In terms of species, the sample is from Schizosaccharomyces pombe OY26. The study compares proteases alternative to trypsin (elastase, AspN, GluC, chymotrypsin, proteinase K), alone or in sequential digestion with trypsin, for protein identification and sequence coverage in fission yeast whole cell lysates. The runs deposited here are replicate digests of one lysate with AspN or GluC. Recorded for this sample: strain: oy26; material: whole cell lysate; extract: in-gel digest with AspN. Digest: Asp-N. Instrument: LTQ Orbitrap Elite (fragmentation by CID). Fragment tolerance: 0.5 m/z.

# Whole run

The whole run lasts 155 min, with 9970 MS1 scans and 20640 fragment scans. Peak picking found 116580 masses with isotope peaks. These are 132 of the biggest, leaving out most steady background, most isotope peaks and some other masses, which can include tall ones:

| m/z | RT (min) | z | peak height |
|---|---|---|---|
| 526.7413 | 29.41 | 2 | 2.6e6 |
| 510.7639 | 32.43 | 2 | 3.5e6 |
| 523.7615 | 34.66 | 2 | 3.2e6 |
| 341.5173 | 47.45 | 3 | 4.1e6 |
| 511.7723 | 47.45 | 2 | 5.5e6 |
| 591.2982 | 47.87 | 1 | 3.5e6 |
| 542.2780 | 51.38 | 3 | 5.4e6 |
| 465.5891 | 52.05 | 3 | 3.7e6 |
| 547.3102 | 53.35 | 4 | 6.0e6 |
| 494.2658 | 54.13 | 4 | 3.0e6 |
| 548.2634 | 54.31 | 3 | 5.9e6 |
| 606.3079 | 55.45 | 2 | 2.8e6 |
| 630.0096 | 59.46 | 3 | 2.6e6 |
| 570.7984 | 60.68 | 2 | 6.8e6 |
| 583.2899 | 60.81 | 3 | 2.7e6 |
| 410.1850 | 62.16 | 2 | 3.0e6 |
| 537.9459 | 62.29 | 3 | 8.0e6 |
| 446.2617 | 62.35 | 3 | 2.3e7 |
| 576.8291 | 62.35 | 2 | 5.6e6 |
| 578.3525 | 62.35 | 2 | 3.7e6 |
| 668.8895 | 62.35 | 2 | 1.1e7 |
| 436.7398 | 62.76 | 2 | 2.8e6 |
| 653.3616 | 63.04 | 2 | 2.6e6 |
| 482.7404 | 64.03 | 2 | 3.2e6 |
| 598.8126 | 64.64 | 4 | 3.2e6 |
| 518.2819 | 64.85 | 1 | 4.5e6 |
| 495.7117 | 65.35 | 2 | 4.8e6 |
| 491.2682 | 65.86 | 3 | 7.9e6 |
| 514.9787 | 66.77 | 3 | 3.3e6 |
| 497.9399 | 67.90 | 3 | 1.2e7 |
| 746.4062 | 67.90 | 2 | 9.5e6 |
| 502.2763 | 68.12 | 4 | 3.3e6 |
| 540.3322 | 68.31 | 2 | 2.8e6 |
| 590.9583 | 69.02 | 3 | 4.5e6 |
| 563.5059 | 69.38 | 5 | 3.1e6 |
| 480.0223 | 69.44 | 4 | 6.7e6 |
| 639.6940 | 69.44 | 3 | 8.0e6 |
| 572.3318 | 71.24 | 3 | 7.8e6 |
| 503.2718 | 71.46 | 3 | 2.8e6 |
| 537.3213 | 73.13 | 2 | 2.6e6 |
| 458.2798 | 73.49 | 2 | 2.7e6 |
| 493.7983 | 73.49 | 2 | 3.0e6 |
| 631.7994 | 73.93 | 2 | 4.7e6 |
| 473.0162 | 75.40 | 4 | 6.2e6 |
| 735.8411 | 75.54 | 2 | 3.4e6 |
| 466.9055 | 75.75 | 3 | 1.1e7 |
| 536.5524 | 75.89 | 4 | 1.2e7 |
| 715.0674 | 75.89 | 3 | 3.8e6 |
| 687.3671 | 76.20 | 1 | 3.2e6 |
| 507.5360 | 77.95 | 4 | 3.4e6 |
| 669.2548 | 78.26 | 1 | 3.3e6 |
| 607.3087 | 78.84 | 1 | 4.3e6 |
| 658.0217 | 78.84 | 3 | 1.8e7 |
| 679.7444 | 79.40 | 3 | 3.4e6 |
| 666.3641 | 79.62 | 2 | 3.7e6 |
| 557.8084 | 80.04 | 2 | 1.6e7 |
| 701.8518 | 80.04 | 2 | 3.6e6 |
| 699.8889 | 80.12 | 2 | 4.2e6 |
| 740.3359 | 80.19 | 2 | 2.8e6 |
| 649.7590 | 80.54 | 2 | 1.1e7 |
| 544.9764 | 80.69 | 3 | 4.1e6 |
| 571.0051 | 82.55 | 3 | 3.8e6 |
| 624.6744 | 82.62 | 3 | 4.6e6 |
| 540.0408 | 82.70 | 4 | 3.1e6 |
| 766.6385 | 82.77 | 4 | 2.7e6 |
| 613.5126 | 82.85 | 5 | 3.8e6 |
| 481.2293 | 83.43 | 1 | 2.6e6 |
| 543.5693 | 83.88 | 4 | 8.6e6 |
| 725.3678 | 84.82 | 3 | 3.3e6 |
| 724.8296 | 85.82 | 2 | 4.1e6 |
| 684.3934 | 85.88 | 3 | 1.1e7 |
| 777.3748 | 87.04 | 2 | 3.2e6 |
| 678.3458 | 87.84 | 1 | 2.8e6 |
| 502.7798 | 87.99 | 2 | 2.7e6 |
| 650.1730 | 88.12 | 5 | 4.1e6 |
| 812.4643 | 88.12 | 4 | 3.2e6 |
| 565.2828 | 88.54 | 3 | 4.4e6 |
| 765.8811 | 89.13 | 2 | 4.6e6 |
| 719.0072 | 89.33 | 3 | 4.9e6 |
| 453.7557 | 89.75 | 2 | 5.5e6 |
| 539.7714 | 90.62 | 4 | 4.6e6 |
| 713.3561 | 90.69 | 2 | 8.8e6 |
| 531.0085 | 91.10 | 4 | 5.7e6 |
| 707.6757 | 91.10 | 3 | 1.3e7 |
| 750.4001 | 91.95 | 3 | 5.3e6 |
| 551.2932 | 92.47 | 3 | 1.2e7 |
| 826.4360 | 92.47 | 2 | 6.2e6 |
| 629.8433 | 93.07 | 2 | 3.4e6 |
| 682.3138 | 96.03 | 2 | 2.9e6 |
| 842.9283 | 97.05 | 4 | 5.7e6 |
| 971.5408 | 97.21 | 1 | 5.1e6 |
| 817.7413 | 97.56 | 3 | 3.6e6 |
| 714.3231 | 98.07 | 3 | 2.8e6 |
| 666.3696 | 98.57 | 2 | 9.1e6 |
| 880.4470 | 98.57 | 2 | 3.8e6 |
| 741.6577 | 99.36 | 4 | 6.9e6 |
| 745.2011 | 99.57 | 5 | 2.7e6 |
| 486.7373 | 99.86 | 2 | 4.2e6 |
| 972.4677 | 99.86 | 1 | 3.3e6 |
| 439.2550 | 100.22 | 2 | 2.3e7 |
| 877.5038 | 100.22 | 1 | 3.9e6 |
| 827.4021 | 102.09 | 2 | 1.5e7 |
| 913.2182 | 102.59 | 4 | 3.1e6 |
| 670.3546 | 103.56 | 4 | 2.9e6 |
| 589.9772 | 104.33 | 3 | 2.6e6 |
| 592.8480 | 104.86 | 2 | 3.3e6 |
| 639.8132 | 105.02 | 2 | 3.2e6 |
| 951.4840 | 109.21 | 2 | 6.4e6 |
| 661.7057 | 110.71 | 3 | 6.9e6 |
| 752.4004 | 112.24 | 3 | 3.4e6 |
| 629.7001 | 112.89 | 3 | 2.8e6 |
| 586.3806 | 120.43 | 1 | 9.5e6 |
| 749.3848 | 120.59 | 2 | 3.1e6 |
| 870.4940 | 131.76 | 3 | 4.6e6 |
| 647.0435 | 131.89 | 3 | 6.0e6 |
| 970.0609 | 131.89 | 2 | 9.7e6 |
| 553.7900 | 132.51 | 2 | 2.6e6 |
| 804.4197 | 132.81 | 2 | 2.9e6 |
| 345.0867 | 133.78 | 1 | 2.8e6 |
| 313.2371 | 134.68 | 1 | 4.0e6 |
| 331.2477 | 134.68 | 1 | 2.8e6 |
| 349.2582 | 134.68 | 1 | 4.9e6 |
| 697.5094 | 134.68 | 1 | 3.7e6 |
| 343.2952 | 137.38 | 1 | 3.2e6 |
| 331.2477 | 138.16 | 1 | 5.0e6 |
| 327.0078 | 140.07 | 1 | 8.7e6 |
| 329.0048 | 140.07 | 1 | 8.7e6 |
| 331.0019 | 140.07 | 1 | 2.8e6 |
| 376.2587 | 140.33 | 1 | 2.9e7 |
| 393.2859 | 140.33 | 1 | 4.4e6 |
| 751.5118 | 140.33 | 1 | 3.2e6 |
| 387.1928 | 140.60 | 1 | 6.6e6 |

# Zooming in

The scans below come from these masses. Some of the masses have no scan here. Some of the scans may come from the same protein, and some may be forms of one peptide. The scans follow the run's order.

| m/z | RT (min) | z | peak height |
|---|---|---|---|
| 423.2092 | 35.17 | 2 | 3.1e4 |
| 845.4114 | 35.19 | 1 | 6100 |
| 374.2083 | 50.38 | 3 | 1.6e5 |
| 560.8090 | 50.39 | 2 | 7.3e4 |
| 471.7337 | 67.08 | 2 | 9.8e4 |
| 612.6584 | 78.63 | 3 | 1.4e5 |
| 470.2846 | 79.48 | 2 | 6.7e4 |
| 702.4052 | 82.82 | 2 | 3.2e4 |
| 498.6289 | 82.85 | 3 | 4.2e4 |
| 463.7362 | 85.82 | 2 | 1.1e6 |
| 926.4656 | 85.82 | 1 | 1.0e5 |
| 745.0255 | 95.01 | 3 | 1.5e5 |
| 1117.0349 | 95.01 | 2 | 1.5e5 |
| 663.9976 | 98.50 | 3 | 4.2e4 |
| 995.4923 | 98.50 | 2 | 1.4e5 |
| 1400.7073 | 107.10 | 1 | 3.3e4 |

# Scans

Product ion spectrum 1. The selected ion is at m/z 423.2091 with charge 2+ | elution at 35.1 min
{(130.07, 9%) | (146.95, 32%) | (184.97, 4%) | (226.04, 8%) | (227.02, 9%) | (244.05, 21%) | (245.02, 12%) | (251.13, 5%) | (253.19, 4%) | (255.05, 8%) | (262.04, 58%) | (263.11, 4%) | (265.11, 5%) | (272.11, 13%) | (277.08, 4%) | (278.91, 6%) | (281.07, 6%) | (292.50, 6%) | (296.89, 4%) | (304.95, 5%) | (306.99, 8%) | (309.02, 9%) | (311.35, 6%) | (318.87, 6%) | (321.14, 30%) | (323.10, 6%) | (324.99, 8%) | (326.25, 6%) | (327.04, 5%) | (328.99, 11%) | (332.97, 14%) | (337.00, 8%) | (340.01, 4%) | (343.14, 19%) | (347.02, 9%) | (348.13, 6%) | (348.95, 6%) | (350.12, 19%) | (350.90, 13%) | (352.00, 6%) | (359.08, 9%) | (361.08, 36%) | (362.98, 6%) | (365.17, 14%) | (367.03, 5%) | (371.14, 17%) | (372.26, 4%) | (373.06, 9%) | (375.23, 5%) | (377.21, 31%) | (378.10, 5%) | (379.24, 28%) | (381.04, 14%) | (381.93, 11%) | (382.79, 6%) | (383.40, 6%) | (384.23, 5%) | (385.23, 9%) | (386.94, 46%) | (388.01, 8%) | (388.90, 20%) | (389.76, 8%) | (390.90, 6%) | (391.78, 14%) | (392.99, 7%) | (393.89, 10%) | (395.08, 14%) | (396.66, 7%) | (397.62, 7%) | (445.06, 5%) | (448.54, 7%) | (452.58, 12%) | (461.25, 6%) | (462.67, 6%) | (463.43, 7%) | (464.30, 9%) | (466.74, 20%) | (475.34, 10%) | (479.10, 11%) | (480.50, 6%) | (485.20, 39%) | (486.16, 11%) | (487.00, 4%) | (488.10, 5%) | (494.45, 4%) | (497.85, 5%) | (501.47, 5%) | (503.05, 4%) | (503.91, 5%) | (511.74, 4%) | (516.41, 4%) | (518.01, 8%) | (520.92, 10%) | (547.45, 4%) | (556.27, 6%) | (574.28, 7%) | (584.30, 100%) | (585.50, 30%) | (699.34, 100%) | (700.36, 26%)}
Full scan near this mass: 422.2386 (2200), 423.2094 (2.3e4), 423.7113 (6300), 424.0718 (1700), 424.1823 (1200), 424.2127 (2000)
Ion assignments: y1 +Q (146.95) | y2 +D (262.04) | y3 +V (361.08) | y5 +VN (574.28) | b2 +DR (272.11) | b3 +V (371.14) | b4 +N (485.20) | b5 +V (584.30) | b6 +D (699.34) | b2-NH3 (255.05) | a2 or y2-H2O (244.05) | a3 or y3-H2O (343.14) | b3 isotope (372.26) | b4 isotope (486.16) | b6 isotope (700.36)
Suggested sequence: DRVNVDQ
Assignment confidence: secure

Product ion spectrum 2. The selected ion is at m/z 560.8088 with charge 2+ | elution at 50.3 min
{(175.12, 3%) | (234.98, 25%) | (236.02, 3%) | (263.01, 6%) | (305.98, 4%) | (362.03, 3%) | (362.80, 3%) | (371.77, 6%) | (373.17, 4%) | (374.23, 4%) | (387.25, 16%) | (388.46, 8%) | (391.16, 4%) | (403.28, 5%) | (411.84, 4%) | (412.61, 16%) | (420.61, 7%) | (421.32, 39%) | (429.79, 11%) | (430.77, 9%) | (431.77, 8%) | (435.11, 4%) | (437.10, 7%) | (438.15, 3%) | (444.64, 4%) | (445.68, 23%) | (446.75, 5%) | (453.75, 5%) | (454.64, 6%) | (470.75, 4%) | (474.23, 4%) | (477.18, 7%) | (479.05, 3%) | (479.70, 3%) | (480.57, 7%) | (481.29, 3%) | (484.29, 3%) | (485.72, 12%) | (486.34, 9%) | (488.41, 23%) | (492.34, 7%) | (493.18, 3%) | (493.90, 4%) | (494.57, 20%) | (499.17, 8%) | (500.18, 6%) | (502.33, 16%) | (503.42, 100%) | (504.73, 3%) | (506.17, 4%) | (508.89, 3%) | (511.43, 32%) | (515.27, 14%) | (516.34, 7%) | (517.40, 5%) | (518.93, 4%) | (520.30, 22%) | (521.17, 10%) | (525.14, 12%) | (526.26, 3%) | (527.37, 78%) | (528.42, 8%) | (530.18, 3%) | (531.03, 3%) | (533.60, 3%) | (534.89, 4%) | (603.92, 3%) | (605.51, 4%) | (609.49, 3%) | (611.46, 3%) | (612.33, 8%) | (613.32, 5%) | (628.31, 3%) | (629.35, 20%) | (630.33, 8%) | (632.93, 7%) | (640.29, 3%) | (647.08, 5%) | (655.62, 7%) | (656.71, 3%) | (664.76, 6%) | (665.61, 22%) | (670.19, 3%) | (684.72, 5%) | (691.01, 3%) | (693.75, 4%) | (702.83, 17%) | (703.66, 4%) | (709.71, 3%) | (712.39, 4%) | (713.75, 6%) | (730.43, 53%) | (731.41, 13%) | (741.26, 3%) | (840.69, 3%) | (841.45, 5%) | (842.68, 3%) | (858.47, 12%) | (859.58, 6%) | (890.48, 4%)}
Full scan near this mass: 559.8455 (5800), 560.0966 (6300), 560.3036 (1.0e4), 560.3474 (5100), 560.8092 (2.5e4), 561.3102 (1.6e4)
Ion assignments: y3 +RIV (387.25) | y4 +K (515.27) | y5 +N (629.35) | y6 +T (730.43) | y7 +Q (858.47) | y7++ (429.79) | y8++ +F (503.42) | b2 +DF (263.01) | b3 +Q (391.16) | b7 (890.48) | b7++ (445.68) | b8++ +I (502.33) | y5-NH3 (612.33) | y6-H2O (712.39) | y7-NH3 (841.45) | b3-H2O (373.17) | b4-H2O (474.23) | a2 (234.98) | y4 isotope (516.34) | y5 isotope (630.33) | y6 isotope (731.41) | y7 isotope (859.58)
Suggested sequence: DFQTNKRIV
Assignment confidence: secure

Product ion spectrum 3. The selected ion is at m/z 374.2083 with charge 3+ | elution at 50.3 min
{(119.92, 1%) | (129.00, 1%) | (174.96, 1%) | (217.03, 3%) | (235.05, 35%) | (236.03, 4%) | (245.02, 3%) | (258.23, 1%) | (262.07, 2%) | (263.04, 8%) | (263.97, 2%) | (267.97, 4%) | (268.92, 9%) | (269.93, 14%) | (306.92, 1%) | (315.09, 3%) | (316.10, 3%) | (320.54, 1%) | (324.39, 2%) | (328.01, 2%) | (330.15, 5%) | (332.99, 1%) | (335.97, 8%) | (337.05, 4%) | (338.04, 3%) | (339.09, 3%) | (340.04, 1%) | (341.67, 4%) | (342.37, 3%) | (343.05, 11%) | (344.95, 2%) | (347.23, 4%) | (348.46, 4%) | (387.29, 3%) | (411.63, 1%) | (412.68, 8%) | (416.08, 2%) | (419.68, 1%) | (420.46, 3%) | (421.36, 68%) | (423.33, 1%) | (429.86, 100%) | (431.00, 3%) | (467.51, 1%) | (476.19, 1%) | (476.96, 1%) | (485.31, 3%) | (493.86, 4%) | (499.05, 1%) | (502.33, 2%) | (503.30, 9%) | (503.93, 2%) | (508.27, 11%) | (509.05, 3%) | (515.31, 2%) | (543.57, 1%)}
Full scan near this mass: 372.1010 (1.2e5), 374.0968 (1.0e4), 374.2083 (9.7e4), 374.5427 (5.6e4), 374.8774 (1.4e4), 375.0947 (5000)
Same neutral mass as scan 2, in a different charge state and at about the same time. Shared peaks include scan 2's b2, b8++, y3, y4, y7++ and y8++.
Ion assignments: y3 +RIV (387.29) | y4 +K (515.31) | y7++ +QTN (429.86) | y8++ +F (503.30) | b2 +DF (263.04) | b8++ (502.33) | a2 (235.05)
Suggested sequence: DFQTNKRIV
Assignment confidence: secure

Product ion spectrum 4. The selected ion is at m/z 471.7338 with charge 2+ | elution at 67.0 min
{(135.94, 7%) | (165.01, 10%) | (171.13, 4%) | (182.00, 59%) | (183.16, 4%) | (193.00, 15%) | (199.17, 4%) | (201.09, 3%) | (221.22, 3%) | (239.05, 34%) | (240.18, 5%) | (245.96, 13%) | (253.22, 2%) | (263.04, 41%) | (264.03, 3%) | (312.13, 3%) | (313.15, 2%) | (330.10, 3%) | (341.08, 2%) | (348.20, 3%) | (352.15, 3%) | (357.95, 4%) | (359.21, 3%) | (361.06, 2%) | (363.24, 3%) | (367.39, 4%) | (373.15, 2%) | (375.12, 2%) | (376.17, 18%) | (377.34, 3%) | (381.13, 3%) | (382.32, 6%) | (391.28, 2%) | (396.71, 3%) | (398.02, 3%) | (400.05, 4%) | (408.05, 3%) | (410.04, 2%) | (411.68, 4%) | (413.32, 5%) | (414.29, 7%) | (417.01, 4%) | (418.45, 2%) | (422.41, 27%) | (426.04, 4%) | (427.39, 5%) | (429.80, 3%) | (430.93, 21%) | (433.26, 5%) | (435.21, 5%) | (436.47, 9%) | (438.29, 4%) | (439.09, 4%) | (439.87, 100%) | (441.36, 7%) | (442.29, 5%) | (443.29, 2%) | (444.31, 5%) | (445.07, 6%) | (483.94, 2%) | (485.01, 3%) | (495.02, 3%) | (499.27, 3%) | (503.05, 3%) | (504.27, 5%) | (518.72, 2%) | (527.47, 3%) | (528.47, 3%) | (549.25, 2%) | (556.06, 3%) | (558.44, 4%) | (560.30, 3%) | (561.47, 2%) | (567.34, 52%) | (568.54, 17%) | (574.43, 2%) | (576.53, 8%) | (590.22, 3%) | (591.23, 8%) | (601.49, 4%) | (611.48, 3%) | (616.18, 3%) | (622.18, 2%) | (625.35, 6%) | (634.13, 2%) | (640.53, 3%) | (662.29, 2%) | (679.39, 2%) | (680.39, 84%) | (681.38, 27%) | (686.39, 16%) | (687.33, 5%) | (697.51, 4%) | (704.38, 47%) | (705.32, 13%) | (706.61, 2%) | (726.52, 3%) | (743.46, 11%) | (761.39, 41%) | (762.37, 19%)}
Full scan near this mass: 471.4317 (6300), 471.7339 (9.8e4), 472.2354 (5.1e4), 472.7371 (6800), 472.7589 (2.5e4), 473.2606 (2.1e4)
Ion assignments: y1 +Y (182.00) | y2 +G (239.05) | y3 +L (352.15) | y5 +KS (567.34) | y6 +L (680.39) | b2 +DM[+15.9949] (263.04) | b3 +L (376.17) | b4 +K (504.27) | b5 +S (591.23) | b6 +L (704.38) | b7 +G (761.39) | y1-NH3 (165.01) | y5-H2O (549.25) | b6-H2O (686.39) | b7-H2O (743.46) | a3 (348.20) | b3 isotope (377.34) | y6 isotope (681.38) | b6 isotope (705.32) | b7 isotope (762.37)
Suggested sequence: DM[+15.9949]LKSLGY
Assignment confidence: secure

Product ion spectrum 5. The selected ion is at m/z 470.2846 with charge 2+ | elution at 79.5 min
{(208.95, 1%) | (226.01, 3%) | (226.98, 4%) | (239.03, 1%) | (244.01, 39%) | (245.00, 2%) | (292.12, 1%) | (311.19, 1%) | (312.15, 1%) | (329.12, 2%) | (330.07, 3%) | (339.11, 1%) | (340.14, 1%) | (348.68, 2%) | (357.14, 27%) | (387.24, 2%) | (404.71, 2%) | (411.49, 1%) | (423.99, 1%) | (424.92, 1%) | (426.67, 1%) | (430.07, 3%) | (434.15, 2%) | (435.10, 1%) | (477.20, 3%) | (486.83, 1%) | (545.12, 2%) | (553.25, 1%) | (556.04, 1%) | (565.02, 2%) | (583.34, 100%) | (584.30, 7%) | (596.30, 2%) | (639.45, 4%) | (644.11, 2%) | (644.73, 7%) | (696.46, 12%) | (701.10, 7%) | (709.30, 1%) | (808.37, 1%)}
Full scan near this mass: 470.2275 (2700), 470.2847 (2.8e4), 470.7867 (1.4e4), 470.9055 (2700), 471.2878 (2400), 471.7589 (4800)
Ion assignments: y5 (583.34) | y6 +I (696.46) | b2 +DQ (244.01) | b3 +I (357.14) | b2-H2O (226.01) | b2-NH3 (226.98) | a3 (329.12) | y5 isotope (584.30)
Suggested sequence: DQIPVRVL
Assignment confidence: secure

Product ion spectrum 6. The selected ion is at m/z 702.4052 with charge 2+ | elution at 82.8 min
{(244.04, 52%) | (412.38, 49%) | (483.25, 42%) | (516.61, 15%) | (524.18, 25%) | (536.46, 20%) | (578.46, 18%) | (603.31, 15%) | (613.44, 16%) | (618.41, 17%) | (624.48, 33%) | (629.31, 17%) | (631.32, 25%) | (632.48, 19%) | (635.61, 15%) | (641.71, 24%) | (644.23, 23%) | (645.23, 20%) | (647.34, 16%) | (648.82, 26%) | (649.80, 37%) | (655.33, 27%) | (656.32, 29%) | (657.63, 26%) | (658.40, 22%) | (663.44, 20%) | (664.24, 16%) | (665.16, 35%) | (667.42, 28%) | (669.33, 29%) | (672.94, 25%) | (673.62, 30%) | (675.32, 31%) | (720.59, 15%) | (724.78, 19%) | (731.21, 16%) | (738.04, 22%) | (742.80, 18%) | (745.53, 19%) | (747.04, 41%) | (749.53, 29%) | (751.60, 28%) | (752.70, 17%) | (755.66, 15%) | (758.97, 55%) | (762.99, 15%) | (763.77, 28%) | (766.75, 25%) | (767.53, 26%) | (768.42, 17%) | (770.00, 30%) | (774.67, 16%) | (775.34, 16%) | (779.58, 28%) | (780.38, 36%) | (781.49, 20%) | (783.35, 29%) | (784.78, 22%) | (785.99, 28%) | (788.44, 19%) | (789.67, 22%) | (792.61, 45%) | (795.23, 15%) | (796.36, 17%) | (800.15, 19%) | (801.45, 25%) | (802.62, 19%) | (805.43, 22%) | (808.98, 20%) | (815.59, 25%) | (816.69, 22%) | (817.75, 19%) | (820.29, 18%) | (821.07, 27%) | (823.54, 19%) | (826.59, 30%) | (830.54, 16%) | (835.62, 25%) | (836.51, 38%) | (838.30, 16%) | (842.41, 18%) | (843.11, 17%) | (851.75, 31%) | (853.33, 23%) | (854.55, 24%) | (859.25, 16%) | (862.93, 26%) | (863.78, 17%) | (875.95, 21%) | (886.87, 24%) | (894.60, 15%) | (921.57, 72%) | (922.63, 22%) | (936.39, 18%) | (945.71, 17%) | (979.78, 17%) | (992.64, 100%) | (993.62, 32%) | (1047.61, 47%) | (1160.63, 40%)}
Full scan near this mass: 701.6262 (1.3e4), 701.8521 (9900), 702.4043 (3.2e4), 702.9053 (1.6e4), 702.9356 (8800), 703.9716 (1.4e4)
Ion assignments: y4 (412.38) | y5 +A (483.25) | y10 (1047.61) | b8 (921.57) | b9 +A (992.64) | b2 or y2 (244.04) | y11 or b11 (1160.63) | b8 isotope (922.63) | b9 isotope (993.62)
Suggested sequence: DQIPVRVLAPAPQ
Assignment confidence: secure

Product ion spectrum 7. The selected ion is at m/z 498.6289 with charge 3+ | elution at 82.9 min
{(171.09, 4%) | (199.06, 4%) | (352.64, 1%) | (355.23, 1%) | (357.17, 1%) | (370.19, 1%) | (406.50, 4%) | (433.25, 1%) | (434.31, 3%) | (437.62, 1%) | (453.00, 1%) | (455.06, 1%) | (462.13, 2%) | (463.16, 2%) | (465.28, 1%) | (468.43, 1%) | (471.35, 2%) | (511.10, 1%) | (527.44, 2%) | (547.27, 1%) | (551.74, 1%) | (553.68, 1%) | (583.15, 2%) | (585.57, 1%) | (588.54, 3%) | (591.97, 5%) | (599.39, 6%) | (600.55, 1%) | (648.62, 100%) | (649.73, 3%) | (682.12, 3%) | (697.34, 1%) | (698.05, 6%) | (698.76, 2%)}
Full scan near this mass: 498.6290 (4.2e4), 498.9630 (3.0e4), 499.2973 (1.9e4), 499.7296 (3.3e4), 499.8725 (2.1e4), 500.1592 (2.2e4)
Ion assignments: y5 (599.39) | y8++ +KYY (527.44) | y9++ +E (591.97) | y10++ +I (648.62) | y11++ +V (698.05) | b2 +VV (199.06) | b11++ (682.12) | a2 (171.09) | y5 isotope (600.55)
Suggested sequence: VVIEKYYPRLTL
Assignment confidence: secure

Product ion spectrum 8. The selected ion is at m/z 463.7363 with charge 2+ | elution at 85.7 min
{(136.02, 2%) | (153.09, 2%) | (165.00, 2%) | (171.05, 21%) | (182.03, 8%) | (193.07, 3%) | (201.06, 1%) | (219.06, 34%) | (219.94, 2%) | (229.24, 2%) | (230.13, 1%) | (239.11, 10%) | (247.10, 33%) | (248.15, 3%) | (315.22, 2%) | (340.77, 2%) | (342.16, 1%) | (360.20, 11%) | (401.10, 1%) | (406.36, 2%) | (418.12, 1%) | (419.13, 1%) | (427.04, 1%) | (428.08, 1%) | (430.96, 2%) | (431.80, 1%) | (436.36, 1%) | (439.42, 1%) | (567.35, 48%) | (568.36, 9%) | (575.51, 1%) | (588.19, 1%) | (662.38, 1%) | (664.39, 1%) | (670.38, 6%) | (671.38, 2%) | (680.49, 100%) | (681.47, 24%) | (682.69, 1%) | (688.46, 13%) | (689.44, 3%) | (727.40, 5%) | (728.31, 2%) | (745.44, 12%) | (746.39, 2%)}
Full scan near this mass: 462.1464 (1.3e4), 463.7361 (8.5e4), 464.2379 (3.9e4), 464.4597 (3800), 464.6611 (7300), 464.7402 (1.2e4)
Against scan 4, this peptide measures about 15.99 Da lighter. Recurring here: that scan's y1, y2, y5 and y6. Moved by the same mass: scan 4's b2 to 247.10, b3 to 360.20, b6 to 688.46, b7 to 745.44.
Ion assignments: y1 +Y (182.03) | y2 +G (239.11) | y5 +KSL (567.35) | y6 +L (680.49) | y7++ +M (406.36) | b2 +DM (247.10) | b3 +L (360.20) | b6 +KSL (688.46) | b7 +G (745.44) | b6-H2O (670.38) | b7-H2O (727.40) | a2 (219.06) | y5 isotope (568.36) | y6 isotope (681.47) | b6 isotope (689.44) | b7 isotope (746.39)
Suggested sequence: DMLKSLGY
Assignment confidence: secure

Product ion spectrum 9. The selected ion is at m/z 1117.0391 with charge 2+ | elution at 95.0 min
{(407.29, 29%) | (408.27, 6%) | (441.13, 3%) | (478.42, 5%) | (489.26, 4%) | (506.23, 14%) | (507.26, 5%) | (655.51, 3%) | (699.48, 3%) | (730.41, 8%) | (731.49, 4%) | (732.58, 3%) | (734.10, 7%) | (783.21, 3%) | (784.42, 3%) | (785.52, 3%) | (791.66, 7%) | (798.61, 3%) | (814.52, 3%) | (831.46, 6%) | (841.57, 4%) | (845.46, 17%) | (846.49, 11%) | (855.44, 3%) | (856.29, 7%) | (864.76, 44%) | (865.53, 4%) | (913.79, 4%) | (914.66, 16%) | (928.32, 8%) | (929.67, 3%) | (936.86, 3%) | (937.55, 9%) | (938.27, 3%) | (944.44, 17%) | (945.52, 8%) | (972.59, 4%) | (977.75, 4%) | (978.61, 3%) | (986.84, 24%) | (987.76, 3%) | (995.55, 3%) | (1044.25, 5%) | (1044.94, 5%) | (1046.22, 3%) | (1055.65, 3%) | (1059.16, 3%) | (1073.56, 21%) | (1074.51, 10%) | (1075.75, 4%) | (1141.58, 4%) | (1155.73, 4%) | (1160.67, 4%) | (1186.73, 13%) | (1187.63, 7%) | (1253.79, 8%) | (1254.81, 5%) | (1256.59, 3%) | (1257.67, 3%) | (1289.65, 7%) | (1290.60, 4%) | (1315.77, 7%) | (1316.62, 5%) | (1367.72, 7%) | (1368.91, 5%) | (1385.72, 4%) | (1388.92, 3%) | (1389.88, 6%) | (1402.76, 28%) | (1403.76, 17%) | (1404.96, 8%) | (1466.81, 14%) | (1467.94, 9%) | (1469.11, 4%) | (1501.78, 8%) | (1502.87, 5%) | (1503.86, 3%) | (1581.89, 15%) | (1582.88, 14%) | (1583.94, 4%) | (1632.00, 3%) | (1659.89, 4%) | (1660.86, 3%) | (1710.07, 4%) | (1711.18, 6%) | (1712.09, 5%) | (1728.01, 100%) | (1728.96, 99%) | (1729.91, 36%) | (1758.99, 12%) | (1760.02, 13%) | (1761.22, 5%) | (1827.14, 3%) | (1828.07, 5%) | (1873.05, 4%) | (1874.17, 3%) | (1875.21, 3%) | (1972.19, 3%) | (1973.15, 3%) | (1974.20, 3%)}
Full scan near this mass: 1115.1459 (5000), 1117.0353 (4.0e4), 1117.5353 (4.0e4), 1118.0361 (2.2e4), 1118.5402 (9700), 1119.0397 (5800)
Compared with scan 1, the neutral mass is about 1387.66 Da heavier. Shifted by that mass: that scan's b2 to 1659.89 (b14 here), b3 to 1758.99 (b15 here), b4 to 1873.05 (b16 here).
Ion assignments: y6 (730.41) | y7 +D (845.46) | y8 +V (944.44) | y9 +E (1073.56) | y10 +L (1186.73) | y11 +E (1315.77) | y12 +S (1402.76) | y13 +V (1501.78) | y15 +PE (1728.01) | y15++ (864.76) | b3 +DQY (407.29) | b4 +V (506.23) | b7 +PEV (831.46) | b10 +SEL (1160.67) | b11 +E (1289.65) | b14 +VDR (1659.89) | b15 +V (1758.99) | b16 +N (1873.05) | y9-H2O (1055.65) | y12-NH3 (1385.72) | b4-NH3 (489.26) | b7-NH3 (814.52) | a4 (478.42) | b17++ or y17-H2O++ (986.84) | b3 isotope (408.27) | b4 isotope (507.26) | y6 isotope (731.49) | y7 isotope (846.49) | y8 isotope (945.52) | y9 isotope (1074.51) | y10 isotope (1187.63) | b11 isotope (1290.60) | y11 isotope (1316.62) | y12 isotope (1403.76) | y13 isotope (1502.87) | b14 isotope (1660.86) | y15 isotope (1728.96) | b15 isotope (1760.02) | b16 isotope (1874.17)
Suggested sequence: DQYVPEVSELEVDRVNVDQ
Assignment confidence: secure

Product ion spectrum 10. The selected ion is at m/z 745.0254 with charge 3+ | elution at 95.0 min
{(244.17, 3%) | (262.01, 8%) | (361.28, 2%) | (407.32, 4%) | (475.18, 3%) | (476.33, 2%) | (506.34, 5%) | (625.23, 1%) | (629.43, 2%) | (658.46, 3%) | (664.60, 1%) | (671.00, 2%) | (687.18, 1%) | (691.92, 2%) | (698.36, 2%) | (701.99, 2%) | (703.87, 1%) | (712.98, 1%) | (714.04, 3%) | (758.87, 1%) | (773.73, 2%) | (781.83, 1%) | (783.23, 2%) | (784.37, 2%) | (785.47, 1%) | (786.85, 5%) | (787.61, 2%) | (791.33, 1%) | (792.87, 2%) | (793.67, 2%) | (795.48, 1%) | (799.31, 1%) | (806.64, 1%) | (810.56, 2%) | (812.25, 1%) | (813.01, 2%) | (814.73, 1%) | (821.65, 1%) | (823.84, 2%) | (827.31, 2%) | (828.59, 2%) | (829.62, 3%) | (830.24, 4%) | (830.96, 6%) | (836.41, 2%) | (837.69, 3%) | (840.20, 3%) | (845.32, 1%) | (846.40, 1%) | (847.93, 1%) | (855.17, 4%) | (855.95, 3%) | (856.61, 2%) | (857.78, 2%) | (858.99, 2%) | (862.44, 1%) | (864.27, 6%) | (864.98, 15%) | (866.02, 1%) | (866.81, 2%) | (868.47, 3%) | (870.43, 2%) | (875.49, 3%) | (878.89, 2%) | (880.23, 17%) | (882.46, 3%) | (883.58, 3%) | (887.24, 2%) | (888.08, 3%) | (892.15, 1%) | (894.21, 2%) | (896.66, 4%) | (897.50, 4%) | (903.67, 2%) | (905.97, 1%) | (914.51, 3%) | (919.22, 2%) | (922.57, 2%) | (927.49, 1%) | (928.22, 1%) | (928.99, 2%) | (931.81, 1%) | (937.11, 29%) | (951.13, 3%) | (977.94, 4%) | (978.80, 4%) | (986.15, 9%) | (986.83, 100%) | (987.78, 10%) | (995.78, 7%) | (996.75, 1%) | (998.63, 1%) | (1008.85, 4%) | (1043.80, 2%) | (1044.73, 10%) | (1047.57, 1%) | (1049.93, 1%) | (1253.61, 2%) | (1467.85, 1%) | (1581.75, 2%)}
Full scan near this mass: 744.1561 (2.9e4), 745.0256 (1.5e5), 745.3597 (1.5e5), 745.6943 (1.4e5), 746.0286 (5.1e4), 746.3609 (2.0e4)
Ion assignments: y2 +DQ (262.01) | y3 +V (361.28) | y4 +N (475.18) | y11++ (658.46) | y17++ (995.78) | b3 +DQY (407.32) | b4 +V (506.34) | b15++ (880.23) | b16++ +N (937.11) | b17++ +V (986.83)
Suggested sequence: DQYVPEVSELEVDRVNVDQ
Assignment confidence: secure

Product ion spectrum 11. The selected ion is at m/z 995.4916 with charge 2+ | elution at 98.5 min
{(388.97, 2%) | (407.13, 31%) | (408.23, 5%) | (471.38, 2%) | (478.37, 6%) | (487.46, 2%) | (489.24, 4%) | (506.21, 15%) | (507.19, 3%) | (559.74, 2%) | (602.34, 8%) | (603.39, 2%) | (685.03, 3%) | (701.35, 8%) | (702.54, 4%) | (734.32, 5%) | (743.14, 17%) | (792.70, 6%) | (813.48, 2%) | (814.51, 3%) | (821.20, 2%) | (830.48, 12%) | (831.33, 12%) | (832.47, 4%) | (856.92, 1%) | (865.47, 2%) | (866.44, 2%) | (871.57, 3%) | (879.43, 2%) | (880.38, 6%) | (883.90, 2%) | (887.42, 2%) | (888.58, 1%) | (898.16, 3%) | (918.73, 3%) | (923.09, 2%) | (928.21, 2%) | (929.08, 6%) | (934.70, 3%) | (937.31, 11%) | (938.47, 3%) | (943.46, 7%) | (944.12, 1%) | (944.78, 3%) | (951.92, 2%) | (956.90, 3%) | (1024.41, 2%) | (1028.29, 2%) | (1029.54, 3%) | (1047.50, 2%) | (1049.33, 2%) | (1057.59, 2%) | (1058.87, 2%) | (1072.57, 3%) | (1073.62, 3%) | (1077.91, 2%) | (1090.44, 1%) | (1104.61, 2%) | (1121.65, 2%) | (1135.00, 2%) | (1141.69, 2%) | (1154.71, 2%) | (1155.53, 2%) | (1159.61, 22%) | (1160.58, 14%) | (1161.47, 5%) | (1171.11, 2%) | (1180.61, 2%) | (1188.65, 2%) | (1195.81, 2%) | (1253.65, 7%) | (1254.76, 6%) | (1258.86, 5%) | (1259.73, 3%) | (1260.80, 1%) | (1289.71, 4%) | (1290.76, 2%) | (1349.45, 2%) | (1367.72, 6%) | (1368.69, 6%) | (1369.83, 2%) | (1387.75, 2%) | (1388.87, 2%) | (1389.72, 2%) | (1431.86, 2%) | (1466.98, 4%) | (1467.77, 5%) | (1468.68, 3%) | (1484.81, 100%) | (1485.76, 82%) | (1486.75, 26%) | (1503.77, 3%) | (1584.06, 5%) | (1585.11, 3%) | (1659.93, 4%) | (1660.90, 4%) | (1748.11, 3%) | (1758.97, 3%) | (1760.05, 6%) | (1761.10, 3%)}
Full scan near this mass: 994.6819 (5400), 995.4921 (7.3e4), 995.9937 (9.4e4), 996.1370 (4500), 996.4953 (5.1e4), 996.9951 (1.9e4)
Against scan 9, the neutral mass is about 243.09 Da lighter. Shared peaks include scan 9's b3, b4, b10, b11, b14 and b15. Shifted by that mass: scan 9's y6 to 487.46 (y4 here), y7 to 602.34 (y5 here), y8 to 701.35 (y6 here), y9 to 830.48 (y7 here), y10 to 943.46 (y8 here).
Ion assignments: y4 (487.46) | y5 +D (602.34) | y6 +V (701.35) | y7 +E (830.48) | y8 +L (943.46) | y9 +E (1072.57) | y10 +S (1159.61) | y13 +PEV (1484.81) | y13++ (743.14) | b3 +DQY (407.13) | b4 +V (506.21) | b9 (1047.50) | b10 +L (1160.58) | b11 +E (1289.71) | b13 +VD (1503.77) | b14 +R (1659.93) | b15 +V (1758.97) | y13-NH3 (1467.77) | b4-NH3 (489.24) | b7-NH3 (814.51) | b9-H2O (1029.54) | a4 (478.37) | b3 isotope (408.23) | b4 isotope (507.19) | y6 isotope (702.54) | b10 isotope (1161.47) | b11 isotope (1290.76) | y13-NH3 isotope (1468.68) | y13 isotope (1485.76) | b14 isotope (1660.90)
Suggested sequence: DQYVPEVSELEVDRVNV
Assignment confidence: secure

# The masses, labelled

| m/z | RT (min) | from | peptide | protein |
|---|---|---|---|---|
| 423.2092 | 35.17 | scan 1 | DRVNVDQ | rps1701 |
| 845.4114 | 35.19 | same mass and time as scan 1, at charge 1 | DRVNVDQ | rps1701 |
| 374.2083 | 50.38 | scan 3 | DFQTNKRIV | rps1701 (or a close relative) |
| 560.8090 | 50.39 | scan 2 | DFQTNKRIV | rps1701 (or a close relative) |
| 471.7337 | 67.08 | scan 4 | DM[+15.9949]LKSLGY | rps1701 |
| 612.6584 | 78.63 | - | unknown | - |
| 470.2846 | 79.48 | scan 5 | DQIPVRVL | rps1701 |
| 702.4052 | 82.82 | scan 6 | DQIPVRVLAPAPQ | rps1701 |
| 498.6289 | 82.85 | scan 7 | VVIEKYYPRLTL | rps1701 (or a close relative) |
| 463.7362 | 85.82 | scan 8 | DMLKSLGY | rps1701 |
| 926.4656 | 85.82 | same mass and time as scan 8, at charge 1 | DMLKSLGY | rps1701 |
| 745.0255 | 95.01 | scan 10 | DQYVPEVSELEVDRVNVDQ | rps1701 |
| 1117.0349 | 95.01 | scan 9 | DQYVPEVSELEVDRVNVDQ | rps1701 |
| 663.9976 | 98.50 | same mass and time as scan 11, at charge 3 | DQYVPEVSELEVDRVNV | rps1701 |
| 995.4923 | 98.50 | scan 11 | DQYVPEVSELEVDRVNV | rps1701 |
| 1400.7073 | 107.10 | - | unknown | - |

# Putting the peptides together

- Scans 1, 2, 3, 4, 5, 6, 7, 8, 9, 10 and 11: 8 peptides of Small ribosomal subunit protein eS17A (rps1701, O42984). These scans cover residues 15-35, 82-100 and 104-124 of its 131 residues. 2 of the peptides could also come from a close relative.